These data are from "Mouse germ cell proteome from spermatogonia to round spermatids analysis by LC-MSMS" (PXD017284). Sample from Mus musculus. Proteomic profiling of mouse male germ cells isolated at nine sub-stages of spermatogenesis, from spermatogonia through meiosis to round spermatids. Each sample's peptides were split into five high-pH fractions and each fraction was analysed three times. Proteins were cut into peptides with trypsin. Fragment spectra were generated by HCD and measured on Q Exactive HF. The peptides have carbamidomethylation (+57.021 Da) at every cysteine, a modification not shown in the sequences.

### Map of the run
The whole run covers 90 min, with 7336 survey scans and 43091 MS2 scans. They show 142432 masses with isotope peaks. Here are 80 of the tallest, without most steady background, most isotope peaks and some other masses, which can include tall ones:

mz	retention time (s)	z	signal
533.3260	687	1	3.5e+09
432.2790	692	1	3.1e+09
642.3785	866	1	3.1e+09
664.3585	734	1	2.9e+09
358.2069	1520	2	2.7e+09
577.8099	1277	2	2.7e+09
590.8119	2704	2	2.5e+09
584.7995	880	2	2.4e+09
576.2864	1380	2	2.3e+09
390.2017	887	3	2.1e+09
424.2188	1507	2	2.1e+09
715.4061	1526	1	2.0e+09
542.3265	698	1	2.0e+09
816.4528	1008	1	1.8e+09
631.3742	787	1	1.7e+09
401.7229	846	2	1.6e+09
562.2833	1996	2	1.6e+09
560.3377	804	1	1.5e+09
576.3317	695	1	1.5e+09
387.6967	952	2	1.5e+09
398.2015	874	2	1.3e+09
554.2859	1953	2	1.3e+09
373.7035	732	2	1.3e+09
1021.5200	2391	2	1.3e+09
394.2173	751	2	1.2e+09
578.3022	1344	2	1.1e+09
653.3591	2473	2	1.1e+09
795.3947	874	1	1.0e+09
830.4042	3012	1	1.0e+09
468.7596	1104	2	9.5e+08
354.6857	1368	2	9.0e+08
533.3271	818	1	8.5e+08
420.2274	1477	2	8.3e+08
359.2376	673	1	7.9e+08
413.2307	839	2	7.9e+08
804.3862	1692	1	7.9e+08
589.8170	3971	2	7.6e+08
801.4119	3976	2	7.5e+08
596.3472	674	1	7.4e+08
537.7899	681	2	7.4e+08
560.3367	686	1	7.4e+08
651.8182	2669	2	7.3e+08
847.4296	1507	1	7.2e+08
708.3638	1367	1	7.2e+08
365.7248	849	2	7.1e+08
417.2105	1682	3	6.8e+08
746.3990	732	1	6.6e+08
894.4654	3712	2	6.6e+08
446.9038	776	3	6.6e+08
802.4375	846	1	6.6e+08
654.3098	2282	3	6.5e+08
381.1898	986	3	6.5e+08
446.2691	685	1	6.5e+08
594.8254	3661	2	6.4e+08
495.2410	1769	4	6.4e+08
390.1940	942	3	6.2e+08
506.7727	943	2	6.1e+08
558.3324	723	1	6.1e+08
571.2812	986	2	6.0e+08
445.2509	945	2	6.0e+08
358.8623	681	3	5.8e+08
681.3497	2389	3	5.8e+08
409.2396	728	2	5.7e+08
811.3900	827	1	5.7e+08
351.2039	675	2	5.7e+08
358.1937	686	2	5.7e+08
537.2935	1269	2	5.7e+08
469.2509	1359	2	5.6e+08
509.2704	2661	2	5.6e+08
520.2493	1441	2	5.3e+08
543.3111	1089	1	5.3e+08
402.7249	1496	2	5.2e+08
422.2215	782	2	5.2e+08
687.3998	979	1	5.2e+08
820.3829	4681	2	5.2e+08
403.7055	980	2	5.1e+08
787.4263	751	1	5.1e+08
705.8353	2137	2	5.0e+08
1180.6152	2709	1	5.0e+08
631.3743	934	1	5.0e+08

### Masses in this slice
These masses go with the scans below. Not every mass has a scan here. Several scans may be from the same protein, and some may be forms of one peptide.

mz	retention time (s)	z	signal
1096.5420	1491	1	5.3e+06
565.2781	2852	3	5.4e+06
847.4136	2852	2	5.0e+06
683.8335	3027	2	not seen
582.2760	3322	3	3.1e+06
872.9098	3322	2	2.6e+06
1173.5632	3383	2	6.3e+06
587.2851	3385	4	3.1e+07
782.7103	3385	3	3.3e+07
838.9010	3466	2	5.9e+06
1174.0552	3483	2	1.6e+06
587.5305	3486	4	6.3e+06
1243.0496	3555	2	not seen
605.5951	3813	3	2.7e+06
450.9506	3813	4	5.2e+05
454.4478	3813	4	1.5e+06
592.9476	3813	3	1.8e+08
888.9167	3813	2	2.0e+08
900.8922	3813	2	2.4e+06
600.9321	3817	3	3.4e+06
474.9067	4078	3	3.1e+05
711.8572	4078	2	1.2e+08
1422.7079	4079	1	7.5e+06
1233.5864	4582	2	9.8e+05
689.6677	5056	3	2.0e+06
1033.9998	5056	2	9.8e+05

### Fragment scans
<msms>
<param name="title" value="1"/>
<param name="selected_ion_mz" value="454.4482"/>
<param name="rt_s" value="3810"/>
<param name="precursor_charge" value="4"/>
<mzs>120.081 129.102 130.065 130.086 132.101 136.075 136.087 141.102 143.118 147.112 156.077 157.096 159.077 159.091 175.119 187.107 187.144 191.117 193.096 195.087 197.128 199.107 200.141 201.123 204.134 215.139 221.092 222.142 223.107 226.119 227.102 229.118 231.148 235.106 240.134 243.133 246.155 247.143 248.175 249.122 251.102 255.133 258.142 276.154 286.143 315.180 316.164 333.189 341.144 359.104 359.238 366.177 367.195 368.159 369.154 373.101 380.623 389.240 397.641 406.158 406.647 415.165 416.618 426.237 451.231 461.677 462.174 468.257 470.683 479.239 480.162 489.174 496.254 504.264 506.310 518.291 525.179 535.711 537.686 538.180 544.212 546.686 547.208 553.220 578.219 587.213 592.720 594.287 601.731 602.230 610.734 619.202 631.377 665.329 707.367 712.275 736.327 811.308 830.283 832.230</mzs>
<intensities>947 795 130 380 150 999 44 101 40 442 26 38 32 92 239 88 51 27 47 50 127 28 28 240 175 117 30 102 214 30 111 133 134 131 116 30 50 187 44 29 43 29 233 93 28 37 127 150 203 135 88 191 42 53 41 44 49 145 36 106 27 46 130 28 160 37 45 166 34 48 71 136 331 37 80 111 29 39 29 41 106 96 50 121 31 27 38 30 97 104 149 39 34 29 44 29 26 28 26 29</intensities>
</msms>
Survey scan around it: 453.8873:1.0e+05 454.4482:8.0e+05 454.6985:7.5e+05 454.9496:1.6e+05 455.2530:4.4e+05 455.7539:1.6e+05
Candidates, best first: {"KFGYVDFESAEDLEK + a calcium ion in place of two protons (+37.947 Da) (site open)": "90%"}
Protein: Nucleolin (Ncl, P09405)
Labelled peaks: 120.08 imm(F), 129.10 y_1-H2O, 130.09 y_1-NH3, 136.08 imm(Y), 147.11 y_1, 159.08 internal-SA, 193.10 internal-GY-CO, 201.12 internal-DL-CO, 215.14 internal-LE-CO, 221.09 internal-GY, 229.12 internal-DL, 243.13 internal-LE, 248.18 a_2, 258.14 y_2-H2O, 276.15 y_2, 315.18 b_3-H2O, 316.16 b_3-NH3, 333.19 b_3, 368.16 internal-FGY, 389.24 y_3, 406.16 y_7-H2O++, 415.17 y_7++, 468.26 a_4, 470.68 y_8-H2O++, 496.25 b_4, 504.26 y_4, 544.21 y_9-H2O++, 553.22 y_9++, 601.73 y_10-H2O++, 602.23 y_10-H2O++ isotope, 610.73 y_10++, 811.31 y_7-H2O

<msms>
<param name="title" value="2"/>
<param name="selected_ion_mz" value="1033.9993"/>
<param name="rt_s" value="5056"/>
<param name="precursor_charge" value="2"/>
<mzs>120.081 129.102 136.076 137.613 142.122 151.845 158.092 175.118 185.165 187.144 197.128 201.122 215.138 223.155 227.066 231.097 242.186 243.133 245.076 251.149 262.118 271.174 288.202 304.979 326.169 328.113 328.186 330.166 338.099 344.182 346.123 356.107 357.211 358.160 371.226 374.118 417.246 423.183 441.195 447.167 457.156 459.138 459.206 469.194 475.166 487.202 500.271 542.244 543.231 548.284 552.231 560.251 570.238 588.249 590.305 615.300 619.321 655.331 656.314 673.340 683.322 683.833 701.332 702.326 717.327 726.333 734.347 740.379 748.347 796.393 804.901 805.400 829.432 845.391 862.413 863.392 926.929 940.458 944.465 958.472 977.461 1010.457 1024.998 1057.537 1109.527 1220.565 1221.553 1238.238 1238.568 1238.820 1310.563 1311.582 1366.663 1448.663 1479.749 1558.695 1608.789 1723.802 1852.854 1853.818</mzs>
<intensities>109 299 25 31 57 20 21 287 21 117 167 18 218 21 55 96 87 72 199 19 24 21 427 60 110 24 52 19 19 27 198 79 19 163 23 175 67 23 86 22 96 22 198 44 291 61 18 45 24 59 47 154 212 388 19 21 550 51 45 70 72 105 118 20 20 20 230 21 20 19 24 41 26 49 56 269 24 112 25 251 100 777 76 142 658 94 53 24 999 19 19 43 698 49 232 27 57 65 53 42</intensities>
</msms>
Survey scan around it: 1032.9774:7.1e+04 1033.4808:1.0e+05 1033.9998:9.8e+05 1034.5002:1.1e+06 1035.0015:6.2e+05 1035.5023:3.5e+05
Candidates, best first: {"ITEDELKEVFEDAMEIR": "99%"}
Protein: Nucleolin (Ncl, P09405)
Labelled peaks: 120.08 imm(F), 158.09 y_1-NH3, 175.12 y_1, 187.14 a_2, 197.13 b_2-H2O, 215.14 b_2, 227.07 internal-ED-H2O, 231.10 internal-TE, 242.19 internal-LK, 243.13 internal-EL, 245.08 internal-ED, 271.17 y_2-NH3, 288.20 y_2, 326.17 b_3-H2O, 328.11 internal-TED-H2O, 344.18 b_3, 346.12 internal-TED, 356.11 internal-EDE-H2O, 357.21 internal-KEV, 358.16 internal-DEL, 371.23 internal-ELK, 374.12 internal-EDE, 417.25 y_3, 441.20 b_4-H2O, 459.21 b_4, 475.17 internal-TEDE, 487.20 internal-EDEL, 500.27 internal-ELKE, 548.28 y_4, 560.25 a_5, 570.24 b_5-H2O, 588.25 b_5, 619.32 y_5, 673.34 a_6, 683.32 b_6-H2O, 683.83 y_11++, 701.33 b_6, 717.33 y_6-NH3, 734.35 y_6, 740.38 y_12++, 796.39 y_13-NH3++, 804.90 y_13++, 805.40 y_13++ isotope, 829.43 b_7, 862.41 y_14++, 863.39 y_7, 926.93 y_15++, 940.46 b_8-H2O, 958.47 b_8, 977.46 y_16++, 1010.46 y_8, 1025.00 precursor-H2O++, 1057.54 b_9, 1109.53 y_9, 1220.57 y_10-H2O, 1221.55 y_10-NH3, 1238.57 y_10, 1366.66 y_11, 1448.66 b_12, 1479.75 y_12, 1608.79 y_13, 1723.80 y_14, 1852.85 y_15

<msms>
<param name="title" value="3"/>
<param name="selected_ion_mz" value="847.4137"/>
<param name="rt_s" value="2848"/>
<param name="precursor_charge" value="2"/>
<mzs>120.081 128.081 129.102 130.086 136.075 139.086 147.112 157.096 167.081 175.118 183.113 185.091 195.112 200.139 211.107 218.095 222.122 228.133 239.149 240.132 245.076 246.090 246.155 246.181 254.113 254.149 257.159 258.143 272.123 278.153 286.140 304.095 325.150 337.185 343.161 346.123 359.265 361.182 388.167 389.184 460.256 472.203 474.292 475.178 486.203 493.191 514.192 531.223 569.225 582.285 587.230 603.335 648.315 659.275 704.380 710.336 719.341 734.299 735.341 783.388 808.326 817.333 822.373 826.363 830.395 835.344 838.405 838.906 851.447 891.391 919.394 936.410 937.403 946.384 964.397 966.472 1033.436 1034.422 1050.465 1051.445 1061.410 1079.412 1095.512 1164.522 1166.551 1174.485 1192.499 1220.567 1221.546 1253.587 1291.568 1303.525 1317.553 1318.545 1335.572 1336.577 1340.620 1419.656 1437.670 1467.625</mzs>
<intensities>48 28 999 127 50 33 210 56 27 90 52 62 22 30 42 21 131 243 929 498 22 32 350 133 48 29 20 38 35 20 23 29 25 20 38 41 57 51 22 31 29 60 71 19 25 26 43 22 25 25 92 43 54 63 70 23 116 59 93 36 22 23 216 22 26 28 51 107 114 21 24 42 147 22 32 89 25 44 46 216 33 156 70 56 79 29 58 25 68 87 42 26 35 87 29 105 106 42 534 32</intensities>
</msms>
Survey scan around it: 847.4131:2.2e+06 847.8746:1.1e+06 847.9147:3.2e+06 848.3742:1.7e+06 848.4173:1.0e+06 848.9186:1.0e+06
Candidates, best first: {"QKPSSAEDFTEDIVK": "99%"}
Protein: ATP-dependent DNA helicase Q1 (Recql, Q9Z129)
Labelled peaks: 120.08 imm(F), 129.10 y_1-H2O, 130.09 y_1-NH3, 147.11 y_1, 157.10 internal-PS-CO, 167.08 internal-PS-H2O, 185.09 internal-PS, 239.15 b_2-H2O, 240.13 b_2-NH3, 245.08 internal-ED, 246.18 y_2, 254.11 internal-PSS-H2O, 257.16 b_2, 272.12 internal-PSS, 337.19 b_3-NH3, 343.16 internal-PSSA, 346.12 internal-TED, 359.27 y_3, 472.20 internal-PSSAE, 474.29 y_4, 493.19 internal-EDFT, 582.29 b_6-NH3, 587.23 internal-PSSAED, 603.34 y_5, 659.28 b_12-H2O++, 704.38 y_6, 719.34 y_13++, 783.39 y_14++, 826.36 b_8-NH3, 838.41 precursor-H2O++, 838.91 precursor-NH3++, 851.45 y_7, 966.47 y_8, 1095.51 y_9, 1166.55 y_10, 1253.59 y_11, 1317.55 b_12-H2O, 1318.55 b_12-NH3, 1335.57 b_12, 1340.62 y_12, 1419.66 y_13-H2O, 1437.67 y_13

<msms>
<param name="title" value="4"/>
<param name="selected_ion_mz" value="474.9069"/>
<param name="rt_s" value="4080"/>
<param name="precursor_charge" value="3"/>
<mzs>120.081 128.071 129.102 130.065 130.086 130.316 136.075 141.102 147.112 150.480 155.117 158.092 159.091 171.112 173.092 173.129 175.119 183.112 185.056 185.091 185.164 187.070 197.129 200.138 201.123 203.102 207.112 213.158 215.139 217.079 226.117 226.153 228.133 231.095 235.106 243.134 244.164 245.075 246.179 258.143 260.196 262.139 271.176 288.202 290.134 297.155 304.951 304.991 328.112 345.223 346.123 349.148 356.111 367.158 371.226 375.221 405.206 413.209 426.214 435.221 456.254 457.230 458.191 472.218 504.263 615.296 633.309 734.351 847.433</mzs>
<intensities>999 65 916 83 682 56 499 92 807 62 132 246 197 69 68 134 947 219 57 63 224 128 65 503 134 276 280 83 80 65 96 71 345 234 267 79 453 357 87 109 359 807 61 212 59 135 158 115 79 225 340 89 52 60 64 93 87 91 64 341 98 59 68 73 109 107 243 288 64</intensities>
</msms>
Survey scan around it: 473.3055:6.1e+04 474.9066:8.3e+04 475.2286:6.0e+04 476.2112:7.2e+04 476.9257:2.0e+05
Candidates, best first: {"NLSFNITEDELK": "99%"}
Protein: Nucleolin (Ncl, P09405)
Labelled peaks: 120.08 imm(F), 129.10 y_1-H2O, 130.09 y_1-NH3, 147.11 y_1, 200.14 a_2, 228.13 b_2, 260.20 y_2, 297.16 b_3-H2O, 328.11 internal-TED-H2O, 346.12 internal-TED, 349.15 internal-SFN, 371.23 y_3-H2O, 504.26 y_4, 615.30 y_5-H2O, 633.31 y_5, 734.35 y_6, 847.43 y_7

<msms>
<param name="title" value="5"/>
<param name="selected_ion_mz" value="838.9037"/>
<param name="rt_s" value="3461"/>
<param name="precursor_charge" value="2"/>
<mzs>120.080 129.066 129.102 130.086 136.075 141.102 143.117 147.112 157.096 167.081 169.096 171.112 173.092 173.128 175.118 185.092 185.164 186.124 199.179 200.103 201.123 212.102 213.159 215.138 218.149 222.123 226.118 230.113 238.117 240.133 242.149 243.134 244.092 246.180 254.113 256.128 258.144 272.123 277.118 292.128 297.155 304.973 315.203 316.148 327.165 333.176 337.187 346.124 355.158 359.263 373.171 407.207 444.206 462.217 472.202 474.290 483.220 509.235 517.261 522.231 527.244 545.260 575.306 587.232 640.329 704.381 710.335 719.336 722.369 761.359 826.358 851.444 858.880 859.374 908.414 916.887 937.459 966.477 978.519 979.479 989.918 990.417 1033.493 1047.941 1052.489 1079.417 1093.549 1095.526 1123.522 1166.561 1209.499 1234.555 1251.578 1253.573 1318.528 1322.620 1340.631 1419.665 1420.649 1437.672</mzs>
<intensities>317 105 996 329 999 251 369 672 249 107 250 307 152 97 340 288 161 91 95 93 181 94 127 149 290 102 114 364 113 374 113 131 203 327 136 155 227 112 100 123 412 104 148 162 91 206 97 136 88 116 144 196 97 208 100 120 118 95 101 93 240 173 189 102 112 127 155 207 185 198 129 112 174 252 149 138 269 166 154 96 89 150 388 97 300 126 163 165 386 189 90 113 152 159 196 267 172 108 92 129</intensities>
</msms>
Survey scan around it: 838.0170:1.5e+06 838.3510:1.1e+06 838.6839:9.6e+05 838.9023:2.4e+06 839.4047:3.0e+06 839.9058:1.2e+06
Relative to scan 3, this peptide measures about 17.02 Da lighter. Shared peaks include that scan's y_7, y_8, y_9, y_10, y_11, y_12, y_13 and y_13++. Shifted by that mass: scan 3's b_2 to 240.13, b_12 to 1318.53.
Candidates, best first: {"[Gln->pyro-Glu]-QKPSSAEDFTEDIVK": "99%"}
Protein: ATP-dependent DNA helicase Q1 (Recql, Q9Z129)
Labelled peaks: 120.08 imm(F), 129.10 y_1-H2O, 130.09 y_1-NH3, 147.11 y_1, 222.12 b_2-H2O, 240.13 b_2, 246.18 y_2, 254.11 internal-PSS-H2O, 272.12 internal-PSS, 337.19 b_3, 346.12 internal-TED, 359.26 y_3, 472.20 internal-PSSAE, 474.29 y_4, 587.23 internal-PSSAED, 704.38 y_6, 710.34 y_13-H2O++, 719.34 y_13++, 826.36 b_8, 851.44 y_7, 966.48 y_8, 1095.53 y_9, 1166.56 y_10, 1253.57 y_11, 1318.53 b_12, 1322.62 y_12-H2O, 1340.63 y_12, 1419.67 y_13-H2O, 1420.65 y_13-NH3, 1437.67 y_13

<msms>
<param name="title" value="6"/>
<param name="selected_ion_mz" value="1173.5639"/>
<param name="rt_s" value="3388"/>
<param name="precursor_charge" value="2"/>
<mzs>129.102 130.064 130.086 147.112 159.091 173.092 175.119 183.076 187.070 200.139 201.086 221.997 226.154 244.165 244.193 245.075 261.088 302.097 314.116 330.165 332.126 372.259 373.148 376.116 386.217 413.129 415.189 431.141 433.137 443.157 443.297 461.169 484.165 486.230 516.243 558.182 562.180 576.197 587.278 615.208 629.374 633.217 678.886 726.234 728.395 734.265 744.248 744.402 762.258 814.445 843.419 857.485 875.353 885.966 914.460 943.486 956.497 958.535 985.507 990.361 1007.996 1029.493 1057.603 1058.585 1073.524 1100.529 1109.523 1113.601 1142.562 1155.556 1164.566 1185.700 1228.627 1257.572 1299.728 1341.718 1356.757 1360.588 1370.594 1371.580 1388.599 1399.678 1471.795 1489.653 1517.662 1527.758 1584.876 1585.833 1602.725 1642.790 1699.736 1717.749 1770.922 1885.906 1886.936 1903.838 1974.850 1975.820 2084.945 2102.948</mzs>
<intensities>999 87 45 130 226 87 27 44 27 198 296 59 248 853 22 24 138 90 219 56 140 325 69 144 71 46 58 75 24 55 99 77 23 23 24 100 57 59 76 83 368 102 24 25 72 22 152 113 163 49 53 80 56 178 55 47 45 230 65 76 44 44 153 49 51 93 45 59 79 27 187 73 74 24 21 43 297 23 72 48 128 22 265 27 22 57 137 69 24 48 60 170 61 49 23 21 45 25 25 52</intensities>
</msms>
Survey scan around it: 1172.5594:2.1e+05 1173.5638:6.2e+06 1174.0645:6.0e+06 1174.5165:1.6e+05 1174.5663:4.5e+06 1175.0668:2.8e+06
Candidates, best first: {"EAMEDGEIDGNKVTLDWAKPK": "99%"}
Protein: Nucleolin (Ncl, P09405)
Labelled peaks: 129.10 y_1-H2O, 130.09 y_1-NH3, 147.11 y_1, 159.09 imm(W), 173.09 a_2, 183.08 b_2-H2O, 187.07 internal-GE, 200.14 internal-AK, 201.09 b_2, 226.15 y_2-H2O, 244.17 y_2, 245.08 internal-ED, 261.09 internal-ME, 302.10 internal-EDG, 314.12 b_3-H2O, 330.17 internal-TLD, 332.13 b_3, 372.26 y_3, 373.15 internal-DWA, 376.12 internal-MED, 386.22 internal-WAK, 431.14 internal-EDGE, 433.14 internal-MEDG, 443.16 b_4-H2O, 443.30 y_4, 461.17 b_4, 486.23 internal-LDWA, 516.24 internal-TLDW, 558.18 b_5-H2O, 576.20 b_5, 615.21 b_6-H2O, 629.37 y_5, 633.22 b_6, 678.89 y_12++, 734.27 a_7, 744.25 b_7-H2O, 744.40 y_6, 762.26 b_7, 857.49 y_7, 875.35 b_8, 885.97 y_16++, 943.49 y_17++, 958.54 y_8, 990.36 b_9, 1008.00 y_18++, 1057.60 y_9, 1073.52 y_19++, 1100.53 b_20++, 1164.57 precursor-H2O++, 1185.70 y_10, 1299.73 y_11, 1356.76 y_12, 1370.59 b_13-H2O, 1371.58 b_13-NH3, 1388.60 b_13, 1471.80 y_13, 1489.65 b_14, 1584.88 y_14, 1602.73 b_15, 1699.74 b_16-H2O, 1717.75 b_16, 1770.92 y_16, 1903.84 b_17, 1974.85 b_18, 2084.95 b_19-H2O, 2102.95 b_19

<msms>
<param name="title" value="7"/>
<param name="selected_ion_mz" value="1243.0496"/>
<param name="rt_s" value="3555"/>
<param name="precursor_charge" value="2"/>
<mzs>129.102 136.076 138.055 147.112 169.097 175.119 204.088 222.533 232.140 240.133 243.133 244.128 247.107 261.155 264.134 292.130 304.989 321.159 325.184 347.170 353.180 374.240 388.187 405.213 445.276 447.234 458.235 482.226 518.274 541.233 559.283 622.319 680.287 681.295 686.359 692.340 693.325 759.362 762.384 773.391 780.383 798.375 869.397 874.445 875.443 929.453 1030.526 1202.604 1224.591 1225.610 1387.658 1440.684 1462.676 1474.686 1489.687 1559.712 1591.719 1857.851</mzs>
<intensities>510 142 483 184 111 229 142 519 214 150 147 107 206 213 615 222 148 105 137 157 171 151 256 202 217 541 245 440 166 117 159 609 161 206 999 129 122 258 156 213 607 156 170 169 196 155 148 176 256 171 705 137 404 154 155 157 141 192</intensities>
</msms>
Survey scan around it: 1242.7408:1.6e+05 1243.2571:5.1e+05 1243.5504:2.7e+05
Candidates, best first: {"QYLEDSSAEASSDLDTSPAAWNK": "99%"}
Protein: ATP-dependent DNA helicase Q1 (Recql, Q9Z129)
Labelled peaks: 129.10 y_1-H2O, 136.08 imm(Y), 147.11 y_1, 240.13 internal-PAA, 244.13 y_2-NH3, 261.16 y_2, 264.13 a_2, 292.13 b_2, 388.19 b_3-NH3, 405.21 b_3, 447.23 y_3, 518.27 y_4, 686.36 y_6, 773.39 y_7, 874.45 y_8, 1462.68 y_14, 1591.72 y_15

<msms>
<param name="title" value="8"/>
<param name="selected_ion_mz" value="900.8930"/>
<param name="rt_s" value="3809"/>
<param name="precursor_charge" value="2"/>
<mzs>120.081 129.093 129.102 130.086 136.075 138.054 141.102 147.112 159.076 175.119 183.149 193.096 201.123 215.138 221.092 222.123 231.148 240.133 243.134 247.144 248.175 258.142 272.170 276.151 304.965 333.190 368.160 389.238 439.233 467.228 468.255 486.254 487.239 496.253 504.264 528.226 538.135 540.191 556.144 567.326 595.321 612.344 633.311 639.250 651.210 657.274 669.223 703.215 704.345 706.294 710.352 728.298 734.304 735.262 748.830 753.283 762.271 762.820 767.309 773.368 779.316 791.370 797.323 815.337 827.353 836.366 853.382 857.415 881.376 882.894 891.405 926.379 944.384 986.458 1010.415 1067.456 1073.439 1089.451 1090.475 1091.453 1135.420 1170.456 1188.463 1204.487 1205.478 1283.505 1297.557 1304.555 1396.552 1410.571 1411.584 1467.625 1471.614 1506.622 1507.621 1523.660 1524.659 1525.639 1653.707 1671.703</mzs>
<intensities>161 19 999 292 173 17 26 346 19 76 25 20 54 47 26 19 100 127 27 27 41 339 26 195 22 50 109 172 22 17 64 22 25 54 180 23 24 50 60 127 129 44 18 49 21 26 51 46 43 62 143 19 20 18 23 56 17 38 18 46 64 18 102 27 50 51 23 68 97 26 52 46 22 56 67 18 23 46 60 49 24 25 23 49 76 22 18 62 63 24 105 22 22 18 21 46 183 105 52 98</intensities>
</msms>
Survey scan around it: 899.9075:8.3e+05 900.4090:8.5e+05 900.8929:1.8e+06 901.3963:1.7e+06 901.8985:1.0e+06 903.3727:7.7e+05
Relative to scan 1, the neutral mass is about 13.99 Da lighter. Shared peaks include that scan's b_3, b_4, y_1, y_2, y_3 and y_4.
Candidates, best first: {"KFGYVDFESAEDLEK with an aluminium ion in place of three protons (+23.958 Da) (unlocalised)": "90%"}
Protein: Nucleolin (Ncl, P09405)
Labelled peaks: 120.08 imm(F), 129.10 y_1-H2O, 130.09 y_1-NH3, 136.08 imm(Y), 147.11 y_1, 159.08 internal-SA, 193.10 internal-GY-CO, 215.14 internal-LE-CO, 221.09 internal-GY, 243.13 internal-LE, 248.18 a_2, 258.14 y_2-H2O, 276.15 y_2, 333.19 b_3, 368.16 internal-FGY, 389.24 y_3, 467.23 internal-FGYV, 468.26 a_4, 486.25 y_4-H2O, 487.24 y_4-NH3, 496.25 b_4, 504.26 y_4, 567.33 a_5, 595.32 b_5, 633.31 y_5, 704.35 y_6, 710.35 b_6, 773.37 y_7-H2O, 791.37 y_7, 857.42 b_7, 944.38 y_8, 1010.42 b_8, 1073.44 y_9-H2O, 1091.45 y_9, 1188.46 y_10-H2O, 1507.62 b_13-H2O, 1525.64 b_13

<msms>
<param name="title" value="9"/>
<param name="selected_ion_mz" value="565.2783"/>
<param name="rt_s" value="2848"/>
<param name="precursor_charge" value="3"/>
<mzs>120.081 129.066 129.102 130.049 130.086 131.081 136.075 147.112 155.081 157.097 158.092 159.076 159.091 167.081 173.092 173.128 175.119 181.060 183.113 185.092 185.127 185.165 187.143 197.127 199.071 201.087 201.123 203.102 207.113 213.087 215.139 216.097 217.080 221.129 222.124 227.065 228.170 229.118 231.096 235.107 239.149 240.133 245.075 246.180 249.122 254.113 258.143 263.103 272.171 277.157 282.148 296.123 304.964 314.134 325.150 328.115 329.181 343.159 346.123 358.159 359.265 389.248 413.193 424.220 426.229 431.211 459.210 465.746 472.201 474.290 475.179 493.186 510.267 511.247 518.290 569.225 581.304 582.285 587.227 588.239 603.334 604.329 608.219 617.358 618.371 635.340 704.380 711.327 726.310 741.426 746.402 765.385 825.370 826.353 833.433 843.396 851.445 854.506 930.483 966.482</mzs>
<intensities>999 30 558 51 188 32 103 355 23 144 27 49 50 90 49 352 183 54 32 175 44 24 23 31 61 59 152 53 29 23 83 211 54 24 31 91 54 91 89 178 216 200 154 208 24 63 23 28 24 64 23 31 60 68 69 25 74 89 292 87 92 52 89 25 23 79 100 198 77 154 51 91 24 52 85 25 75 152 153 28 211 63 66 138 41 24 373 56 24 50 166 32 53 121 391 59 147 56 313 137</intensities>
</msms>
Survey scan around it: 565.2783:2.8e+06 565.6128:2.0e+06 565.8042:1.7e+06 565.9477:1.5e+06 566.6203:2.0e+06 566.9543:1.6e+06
The same neutral mass as scan 3, at another charge and at about the same time. Shared peaks include that scan's y_1, y_2, y_3, y_4, y_5, y_6, y_7 and y_8.
Candidates, best first: {"QKPSSAEDFTEDIVK": "99%"}
Protein: ATP-dependent DNA helicase Q1 (Recql, Q9Z129)
Labelled peaks: 120.08 b_2-H2O++, 129.10 y_1-H2O, 130.09 y_1-NH3, 131.08 internal-SA-CO, 147.11 y_1, 157.10 internal-PS-CO, 159.08 internal-SA, 167.08 internal-PS-H2O, 173.09 internal-AE-CO, 185.09 internal-PS, 201.09 internal-AE, 201.12 internal-DI-CO, 203.10 internal-TE-CO, 213.09 internal-TE-H2O, 217.08 internal-ED-CO, 221.13 b_4++, 227.07 internal-ED-H2O, 228.17 y_2-H2O, 229.12 internal-DI, 231.10 internal-TE, 235.11 internal-DF-CO, 239.15 b_2-H2O, 240.13 b_2-NH3, 245.08 internal-ED, 246.18 y_2, 249.12 internal-FT, 263.10 internal-DF, 328.12 internal-TED-H2O, 343.16 internal-PSSA, 346.12 internal-TED, 358.16 internal-EDI, 359.27 y_3, 413.19 b_8-H2O++, 424.22 b_4-NH3, 426.23 y_7++, 459.21 internal-TEDI, 472.20 internal-PSSAE, 474.29 y_4, 510.27 b_5-H2O, 511.25 b_5-NH3, 581.30 b_6-H2O, 582.29 b_6-NH3, 587.23 internal-PSSAED, 603.33 y_5, 704.38 y_6, 711.33 b_7-NH3, 825.37 b_8-H2O, 826.35 b_8-NH3, 833.43 y_7-H2O, 851.45 y_7, 966.48 y_8

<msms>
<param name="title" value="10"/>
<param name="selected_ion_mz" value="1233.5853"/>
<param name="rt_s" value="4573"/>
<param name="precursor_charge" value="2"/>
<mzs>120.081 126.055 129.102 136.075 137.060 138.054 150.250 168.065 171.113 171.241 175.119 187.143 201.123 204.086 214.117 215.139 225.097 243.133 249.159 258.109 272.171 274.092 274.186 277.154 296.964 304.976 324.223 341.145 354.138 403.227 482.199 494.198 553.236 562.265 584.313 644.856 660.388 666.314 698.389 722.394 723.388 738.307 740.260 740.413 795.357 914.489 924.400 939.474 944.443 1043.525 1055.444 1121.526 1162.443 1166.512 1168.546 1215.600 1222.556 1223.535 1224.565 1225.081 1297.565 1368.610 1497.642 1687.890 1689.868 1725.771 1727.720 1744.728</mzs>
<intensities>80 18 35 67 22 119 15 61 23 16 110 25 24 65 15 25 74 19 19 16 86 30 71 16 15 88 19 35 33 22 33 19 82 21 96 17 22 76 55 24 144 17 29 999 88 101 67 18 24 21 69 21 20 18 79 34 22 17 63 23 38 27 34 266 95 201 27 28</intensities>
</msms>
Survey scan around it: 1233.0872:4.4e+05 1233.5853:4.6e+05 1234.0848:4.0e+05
Candidates, best first: {"SHEQALEEMLEAELDPSQRPR as its M+1 isotope": "99%"}
Protein: Chromosome transmission fidelity protein 18 homolog (Chtf18, Q8BIW9)
Labelled peaks: 175.12 y_1, 215.14 internal-LE-CO, 225.10 b_2, 243.13 internal-LE, 258.11 internal-EQ, 272.17 y_2, 354.14 b_3, 482.20 b_4, 553.24 b_5, 666.31 b_6, 722.39 y_6-H2O, 723.39 y_6-NH3, 740.41 y_6, 795.36 b_7, 924.40 b_8, 1055.44 b_9, 1168.55 b_10, 1224.57 precursor-NH3++, 1297.57 b_11, 1368.61 b_12, 1497.64 b_13, 1725.77 b_15

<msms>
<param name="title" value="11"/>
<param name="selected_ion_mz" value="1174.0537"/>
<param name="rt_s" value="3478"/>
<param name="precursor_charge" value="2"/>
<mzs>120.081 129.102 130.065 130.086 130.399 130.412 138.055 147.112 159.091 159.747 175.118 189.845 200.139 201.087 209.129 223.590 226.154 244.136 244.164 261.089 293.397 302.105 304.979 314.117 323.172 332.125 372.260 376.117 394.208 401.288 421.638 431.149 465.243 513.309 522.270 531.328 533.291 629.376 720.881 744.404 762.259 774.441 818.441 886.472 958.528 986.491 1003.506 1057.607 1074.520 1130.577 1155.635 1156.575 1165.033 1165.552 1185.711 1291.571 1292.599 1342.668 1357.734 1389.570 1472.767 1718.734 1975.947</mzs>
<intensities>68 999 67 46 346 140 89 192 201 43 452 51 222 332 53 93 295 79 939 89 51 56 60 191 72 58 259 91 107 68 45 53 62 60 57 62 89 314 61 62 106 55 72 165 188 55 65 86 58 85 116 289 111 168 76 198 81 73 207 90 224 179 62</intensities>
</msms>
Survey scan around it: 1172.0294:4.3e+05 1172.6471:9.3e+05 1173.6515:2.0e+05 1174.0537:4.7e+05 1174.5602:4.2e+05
Against scan 6, this peptide measures about 0.98 Da heavier. Shared peaks include that scan's y_1, y_2, y_3, y_5, y_6, y_8, y_9 and y_10. Shifted by that mass, divided by the ion's charge: that scan's b_13 to 1389.57, b_16 to 1718.73, y_12 to 1357.73, y_13 to 1472.77, y_16++ to 886.47.
Candidates, best first: {"EAMEDGEIDGN[Deamidated]KVTLDWAKPK": "95%"}
Protein: Nucleolin (Ncl, P09405)
Labelled peaks: 129.10 y_1-H2O, 130.09 y_1-NH3, 147.11 y_1, 159.09 imm(W), 200.14 internal-AK, 201.09 b_2, 226.15 y_2-H2O, 244.16 y_2, 261.09 internal-ME, 314.12 b_3-H2O, 332.13 b_3, 372.26 y_3, 376.12 internal-MED, 629.38 y_5, 744.40 y_6, 762.26 b_7, 886.47 y_16++, 958.53 y_8, 1057.61 y_9, 1165.03 precursor-H2O++, 1165.55 precursor-NH3++, 1185.71 y_10, 1357.73 y_12, 1389.57 b_13, 1472.77 y_13, 1718.73 b_16

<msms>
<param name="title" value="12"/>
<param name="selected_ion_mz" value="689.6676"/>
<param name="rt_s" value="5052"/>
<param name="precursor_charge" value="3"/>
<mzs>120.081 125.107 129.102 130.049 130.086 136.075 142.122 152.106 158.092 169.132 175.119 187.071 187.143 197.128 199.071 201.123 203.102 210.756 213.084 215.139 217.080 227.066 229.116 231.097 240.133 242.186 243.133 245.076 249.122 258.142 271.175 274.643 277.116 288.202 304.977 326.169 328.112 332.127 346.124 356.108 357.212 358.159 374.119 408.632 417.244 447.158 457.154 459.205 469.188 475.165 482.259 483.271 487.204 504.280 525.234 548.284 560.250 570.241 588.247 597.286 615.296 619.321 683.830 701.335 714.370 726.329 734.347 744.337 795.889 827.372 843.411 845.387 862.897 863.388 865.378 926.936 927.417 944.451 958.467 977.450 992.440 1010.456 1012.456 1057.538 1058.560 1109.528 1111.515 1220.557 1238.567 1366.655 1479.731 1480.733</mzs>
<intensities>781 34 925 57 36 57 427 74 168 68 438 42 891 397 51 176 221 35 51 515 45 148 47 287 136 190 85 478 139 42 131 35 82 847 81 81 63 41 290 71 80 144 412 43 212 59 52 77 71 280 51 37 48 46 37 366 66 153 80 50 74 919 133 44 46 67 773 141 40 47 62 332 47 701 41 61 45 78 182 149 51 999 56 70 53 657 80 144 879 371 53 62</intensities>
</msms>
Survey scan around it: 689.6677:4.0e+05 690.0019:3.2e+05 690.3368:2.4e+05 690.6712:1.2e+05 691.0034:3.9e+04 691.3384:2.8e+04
Same neutral mass as scan 2, in a different charge state and at about the same time. Recurring here: that scan's y_8, y_9, y_10, y_11, y_11++, y_12, y_15++ and y_16++.
Candidates, best first: {"ITEDELKEVFEDAMEIR": "99%"}
Protein: Nucleolin (Ncl, P09405)
Labelled peaks: 120.08 imm(F), 158.09 y_1-NH3, 175.12 y_1, 187.07 internal-DA, 187.14 a_2, 197.13 b_2-H2O, 201.12 internal-EV-CO, 203.10 internal-TE-CO, 213.08 internal-TE-H2O, 215.14 b_2, 217.08 internal-ED-CO, 227.07 internal-ED-H2O, 229.12 internal-EV, 231.10 internal-TE, 240.13 internal-KE-H2O, 242.19 internal-LK, 243.13 internal-EL, 245.08 internal-ED, 249.12 internal-FE-CO, 258.14 internal-KE, 271.18 y_2-NH3, 274.64 y_4++, 277.12 internal-FE, 288.20 y_2, 326.17 b_3-H2O, 328.11 internal-TED-H2O, 332.13 internal-AME, 346.12 internal-TED, 356.11 internal-EDE-H2O, 357.21 internal-KEV, 358.16 internal-DEL, 374.12 internal-EDE, 417.24 y_3, 459.21 b_4, 475.17 internal-TEDE, 487.20 internal-EDEL, 504.28 internal-KEVF, 548.28 y_4, 560.25 a_5, 570.24 b_5-H2O, 588.25 b_5, 619.32 y_5, 683.83 y_11++, 701.34 b_6, 734.35 y_6, 795.89 y_13-H2O++, 845.39 y_7-H2O, 863.39 y_7, 926.94 y_15++, 958.47 b_8, 977.45 y_16++, 992.44 y_8-H2O, 1010.46 y_8, 1057.54 b_9, 1109.53 y_9, 1220.56 y_10-H2O, 1238.57 y_10, 1366.66 y_11, 1479.73 y_12, 1480.73 y_12 isotope

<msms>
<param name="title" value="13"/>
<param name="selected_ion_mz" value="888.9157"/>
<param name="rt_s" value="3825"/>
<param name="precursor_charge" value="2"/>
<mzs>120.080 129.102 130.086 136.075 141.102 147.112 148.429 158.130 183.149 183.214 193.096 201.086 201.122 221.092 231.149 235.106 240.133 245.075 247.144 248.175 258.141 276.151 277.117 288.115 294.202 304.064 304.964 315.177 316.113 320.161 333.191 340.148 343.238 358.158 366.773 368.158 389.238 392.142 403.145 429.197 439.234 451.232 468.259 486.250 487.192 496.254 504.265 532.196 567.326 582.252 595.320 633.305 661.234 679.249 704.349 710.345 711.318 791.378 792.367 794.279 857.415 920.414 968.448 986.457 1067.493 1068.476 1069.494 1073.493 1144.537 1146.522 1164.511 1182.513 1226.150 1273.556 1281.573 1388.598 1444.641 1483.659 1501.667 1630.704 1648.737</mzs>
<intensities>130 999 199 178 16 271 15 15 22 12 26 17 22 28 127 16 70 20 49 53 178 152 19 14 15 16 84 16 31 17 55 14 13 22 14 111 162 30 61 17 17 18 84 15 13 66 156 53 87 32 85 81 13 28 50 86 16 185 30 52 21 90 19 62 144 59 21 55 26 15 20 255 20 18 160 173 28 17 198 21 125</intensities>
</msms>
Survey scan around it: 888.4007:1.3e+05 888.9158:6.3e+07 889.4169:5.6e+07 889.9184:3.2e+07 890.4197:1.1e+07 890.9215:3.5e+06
Against scan 8, this peptide measures about 23.95 Da lighter. The peaks in common include that scan's b_7, y_1, y_2, y_3, y_4, y_5, y_6 and y_7. Shifted by that mass: scan 8's b_8 to 986.46, b_13 to 1501.67, y_8 to 920.41, y_9 to 1067.49.
Candidates, best first: {"KFGYVDFESAEDLEK": "99%"}
Protein: Nucleolin (Ncl, P09405)
Labelled peaks: 120.08 imm(F), 129.10 y_1-H2O, 130.09 y_1-NH3, 136.08 imm(Y), 147.11 y_1, 193.10 internal-GY-CO, 201.09 internal-AE, 221.09 internal-GY, 245.08 internal-ED, 248.18 a_2, 258.14 y_2-H2O, 276.15 y_2, 277.12 internal-FE, 315.18 b_3-H2O, 316.11 internal-AED, 320.16 internal-GYV, 333.19 b_3, 340.15 internal-EDL-H2O, 358.16 internal-EDL, 368.16 internal-FGY, 389.24 y_3, 392.14 internal-DFE, 403.15 internal-SAED, 429.20 internal-AEDL, 468.26 a_4, 486.25 y_4-H2O, 496.25 b_4, 504.27 y_4, 567.33 a_5, 595.32 b_5, 633.31 y_5, 704.35 y_6, 710.35 b_6, 791.38 y_7, 857.42 b_7, 920.41 y_8, 968.45 b_8-H2O, 986.46 b_8, 1067.49 y_9, 1073.49 b_9, 1144.54 b_10, 1164.51 y_10-H2O, 1182.51 y_10, 1273.56 b_11, 1281.57 y_11, 1388.60 b_12, 1444.64 y_12, 1483.66 b_13-H2O, 1501.67 b_13, 1630.70 b_14, 1648.74 y_14

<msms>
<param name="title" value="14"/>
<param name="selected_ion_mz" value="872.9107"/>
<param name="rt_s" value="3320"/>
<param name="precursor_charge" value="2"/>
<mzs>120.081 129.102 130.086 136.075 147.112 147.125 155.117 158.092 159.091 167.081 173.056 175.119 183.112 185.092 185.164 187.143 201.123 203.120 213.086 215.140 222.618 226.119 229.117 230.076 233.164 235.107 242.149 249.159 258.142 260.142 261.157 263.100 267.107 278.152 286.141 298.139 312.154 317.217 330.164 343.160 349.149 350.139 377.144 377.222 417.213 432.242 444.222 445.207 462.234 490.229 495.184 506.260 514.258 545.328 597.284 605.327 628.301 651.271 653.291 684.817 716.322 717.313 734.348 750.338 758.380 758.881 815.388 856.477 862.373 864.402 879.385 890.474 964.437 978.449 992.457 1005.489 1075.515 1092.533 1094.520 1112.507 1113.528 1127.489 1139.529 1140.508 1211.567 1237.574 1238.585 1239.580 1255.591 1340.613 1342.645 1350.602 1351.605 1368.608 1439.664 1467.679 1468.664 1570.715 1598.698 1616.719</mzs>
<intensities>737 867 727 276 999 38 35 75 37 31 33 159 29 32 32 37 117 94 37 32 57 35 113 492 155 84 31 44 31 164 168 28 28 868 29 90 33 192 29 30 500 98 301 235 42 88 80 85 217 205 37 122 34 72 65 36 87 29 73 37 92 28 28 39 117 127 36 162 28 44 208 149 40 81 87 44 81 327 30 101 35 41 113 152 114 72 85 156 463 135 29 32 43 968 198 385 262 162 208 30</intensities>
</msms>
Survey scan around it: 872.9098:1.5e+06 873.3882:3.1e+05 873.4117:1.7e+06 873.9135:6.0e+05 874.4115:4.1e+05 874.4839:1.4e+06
Candidates, best first: {"GGDFLYSDREVEVMK": "99%"}
Protein: Copper homeostasis protein cutC homolog (Cutc, Q9D8X1)
Labelled peaks: 120.08 imm(F), 129.10 y_1-H2O, 130.09 y_1-NH3, 136.08 imm(Y), 147.11 y_1, 173.06 internal-GD, 201.12 internal-EV-CO, 229.12 internal-EV, 230.08 b_3, 233.16 internal-FL-CO, 235.11 internal-DF-CO, 260.14 y_2-H2O, 261.16 internal-FL, 263.10 internal-DF, 278.15 y_2, 349.15 a_4, 377.14 b_4, 377.22 y_3, 462.23 a_5, 490.23 b_5, 506.26 y_4, 514.26 internal-REVE, 605.33 y_5, 628.30 y_10++, 653.29 b_6, 684.82 b_12++, 734.35 b_13++, 758.38 y_12++, 758.88 y_12++ isotope, 864.40 precursor-NH3++, 890.47 y_7, 1005.49 y_8, 1075.52 y_9-NH3, 1092.53 y_9, 1140.51 b_10, 1211.57 a_11, 1237.57 y_10-H2O, 1238.59 y_10-NH3, 1239.58 b_11, 1255.59 y_10, 1340.61 a_12, 1350.60 b_12-H2O, 1351.61 b_12-NH3, 1368.61 b_12, 1467.68 b_13, 1570.72 a_14, 1598.70 b_14

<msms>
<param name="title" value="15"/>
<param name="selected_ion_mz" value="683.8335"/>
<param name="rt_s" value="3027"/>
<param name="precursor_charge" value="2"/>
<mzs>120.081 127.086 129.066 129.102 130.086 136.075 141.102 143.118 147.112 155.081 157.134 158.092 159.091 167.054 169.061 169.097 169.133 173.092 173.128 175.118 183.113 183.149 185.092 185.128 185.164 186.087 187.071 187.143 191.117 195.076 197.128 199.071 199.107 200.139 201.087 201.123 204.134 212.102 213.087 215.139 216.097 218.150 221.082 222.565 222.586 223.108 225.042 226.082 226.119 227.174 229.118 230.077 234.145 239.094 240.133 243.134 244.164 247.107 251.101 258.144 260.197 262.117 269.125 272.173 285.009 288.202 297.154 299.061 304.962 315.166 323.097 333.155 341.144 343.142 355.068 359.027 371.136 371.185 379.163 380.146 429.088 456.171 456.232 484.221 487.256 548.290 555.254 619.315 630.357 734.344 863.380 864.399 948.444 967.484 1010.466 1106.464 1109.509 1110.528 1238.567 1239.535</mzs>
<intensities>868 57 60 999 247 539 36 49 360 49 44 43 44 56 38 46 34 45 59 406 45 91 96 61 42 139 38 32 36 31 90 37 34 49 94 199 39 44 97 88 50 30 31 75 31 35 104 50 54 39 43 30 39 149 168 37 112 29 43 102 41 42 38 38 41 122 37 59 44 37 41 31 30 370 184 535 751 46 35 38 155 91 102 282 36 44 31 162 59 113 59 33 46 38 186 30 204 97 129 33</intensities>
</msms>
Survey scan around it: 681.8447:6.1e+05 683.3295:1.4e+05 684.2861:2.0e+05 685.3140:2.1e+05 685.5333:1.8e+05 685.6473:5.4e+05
Compared with scan 12, the neutral mass is about 700.33 Da lighter. The peaks in common include scan 12's y_2, y_4, y_5, y_6, y_7, y_8, y_9 and y_10. Moved by the same mass: that scan's b_8 to 258.14 (b_2 here).
Candidates, best first: {"KEVFEDAMEIR": "99%"}
Protein: Nucleolin (Ncl, P09405)
Labelled peaks: 120.08 imm(F), 158.09 y_1-NH3, 175.12 y_1, 240.13 b_2-H2O, 258.14 b_2, 288.20 y_2, 487.26 b_4-NH3, 548.29 y_4, 619.32 y_5, 734.34 y_6, 863.38 y_7, 1010.47 y_8, 1109.51 y_9, 1238.57 y_10

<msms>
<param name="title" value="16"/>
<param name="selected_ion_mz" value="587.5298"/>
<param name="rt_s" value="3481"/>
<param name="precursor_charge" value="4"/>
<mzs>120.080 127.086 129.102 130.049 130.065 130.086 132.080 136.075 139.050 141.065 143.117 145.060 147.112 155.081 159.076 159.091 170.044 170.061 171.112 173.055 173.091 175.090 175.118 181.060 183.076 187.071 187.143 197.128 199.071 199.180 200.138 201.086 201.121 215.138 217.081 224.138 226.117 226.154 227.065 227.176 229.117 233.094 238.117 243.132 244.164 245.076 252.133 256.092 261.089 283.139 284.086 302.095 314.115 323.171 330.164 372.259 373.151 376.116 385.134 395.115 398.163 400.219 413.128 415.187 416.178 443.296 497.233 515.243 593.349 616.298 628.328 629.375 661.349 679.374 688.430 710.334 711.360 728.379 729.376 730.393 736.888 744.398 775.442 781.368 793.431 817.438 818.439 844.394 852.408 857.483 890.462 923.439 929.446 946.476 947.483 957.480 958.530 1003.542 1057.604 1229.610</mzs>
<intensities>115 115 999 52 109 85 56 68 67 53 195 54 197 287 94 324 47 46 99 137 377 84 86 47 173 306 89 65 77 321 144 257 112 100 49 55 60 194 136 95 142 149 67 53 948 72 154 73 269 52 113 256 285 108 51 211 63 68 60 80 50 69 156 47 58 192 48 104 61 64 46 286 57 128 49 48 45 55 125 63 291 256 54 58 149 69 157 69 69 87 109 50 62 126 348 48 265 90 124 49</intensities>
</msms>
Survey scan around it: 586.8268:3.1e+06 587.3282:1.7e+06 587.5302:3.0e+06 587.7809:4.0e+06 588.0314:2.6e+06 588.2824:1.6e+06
Same neutral mass as scan 11, in a different charge state and at about the same time. Recurring here: scan 11's b_2, y_1, y_2, y_3, y_5, y_6, y_8 and y_9.
Candidates, best first: {"EAMEDGEIDGN[Deamidated]KVTLDWAKPK": "95%"}
Protein: Nucleolin (Ncl, P09405)
Labelled peaks: 129.10 y_1-H2O, 130.09 y_1-NH3, 147.11 y_1, 159.09 imm(W), 173.09 a_2, 183.08 b_2-H2O, 201.09 b_2, 226.15 y_2-H2O, 244.16 y_2, 284.09 internal-EDG-H2O, 302.10 internal-EDG, 314.12 b_3-H2O, 330.16 internal-TLD, 372.26 y_3, 373.15 internal-DWA, 376.12 internal-MED, 400.22 internal-GN[Deamidated]KV, 416.18 internal-DGN[Deamidated]K, 443.30 y_4, 593.35 y_10++, 629.38 y_5, 679.37 y_12++, 728.38 y_13-NH3++, 736.89 y_13++, 744.40 y_6, 793.43 y_14++, 857.48 y_7, 958.53 y_8, 1057.60 y_9

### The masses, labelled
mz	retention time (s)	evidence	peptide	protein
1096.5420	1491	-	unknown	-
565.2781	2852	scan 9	QKPSSAEDFTEDIVK	Recql
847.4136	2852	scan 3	QKPSSAEDFTEDIVK	Recql
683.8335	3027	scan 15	KEVFEDAMEIR	Ncl
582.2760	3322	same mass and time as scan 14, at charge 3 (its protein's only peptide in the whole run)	GGDFLYSDREVEVMK	Cutc (rests on one peptide)
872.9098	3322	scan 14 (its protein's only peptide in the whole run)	GGDFLYSDREVEVMK	Cutc (rests on one peptide)
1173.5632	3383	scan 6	EAMEDGEIDGNKVTLDWAKPK	Ncl
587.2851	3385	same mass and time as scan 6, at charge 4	EAMEDGEIDGNKVTLDWAKPK	Ncl
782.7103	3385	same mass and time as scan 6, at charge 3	EAMEDGEIDGNKVTLDWAKPK	Ncl
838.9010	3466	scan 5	[Gln->pyro-Glu]-QKPSSAEDFTEDIVK	Recql
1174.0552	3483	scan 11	EAMEDGEIDGN[Deamidated]KVTLDWAKPK	Ncl
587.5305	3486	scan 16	EAMEDGEIDGN[Deamidated]KVTLDWAKPK	Ncl
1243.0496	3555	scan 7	QYLEDSSAEASSDLDTSPAAWNK	Recql
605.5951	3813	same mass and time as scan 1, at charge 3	KFGYVDFESAEDLEK and a calcium ion in place of two protons (+37.947 Da), position not fixed by the fragments	Ncl
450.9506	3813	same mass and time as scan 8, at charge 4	KFGYVDFESAEDLEK with an aluminium ion in place of three protons (+23.958 Da) (unlocalised)	Ncl
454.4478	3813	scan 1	KFGYVDFESAEDLEK with a calcium ion in place of two protons (+37.947 Da) (unlocalised)	Ncl
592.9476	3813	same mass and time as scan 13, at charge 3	KFGYVDFESAEDLEK	Ncl
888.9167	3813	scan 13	KFGYVDFESAEDLEK	Ncl
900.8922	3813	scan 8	KFGYVDFESAEDLEK, carrying an aluminium ion in place of three protons (+23.958 Da) at an undetermined site	Ncl
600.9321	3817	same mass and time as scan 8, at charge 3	KFGYVDFESAEDLEK with an aluminium ion in place of three protons (+23.958 Da) (unlocalised)	Ncl
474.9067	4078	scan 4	NLSFNITEDELK	Ncl
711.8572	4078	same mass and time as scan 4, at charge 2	NLSFNITEDELK	Ncl
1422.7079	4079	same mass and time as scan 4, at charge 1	NLSFNITEDELK	Ncl
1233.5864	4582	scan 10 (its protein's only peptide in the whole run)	SHEQALEEMLEAELDPSQRPR as its M+1 isotope	Chtf18 (rests on one peptide)
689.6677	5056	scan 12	ITEDELKEVFEDAMEIR	Ncl
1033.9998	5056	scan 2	ITEDELKEVFEDAMEIR	Ncl

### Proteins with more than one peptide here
- Scans 1, 2, 4, 6, 8, 11, 12, 13, 15 and 16: 5 peptides of Nucleolin (Ncl, P09405). These scans cover residues 350-364, 401-422 and 625-645 of its 707 residues.
- Scans 3, 5, 7 and 9: 2 peptides of ATP-dependent DNA helicase Q1 (Recql, Q9Z129). These scans cover residues 48-70 and 292-306 of its 648 residues.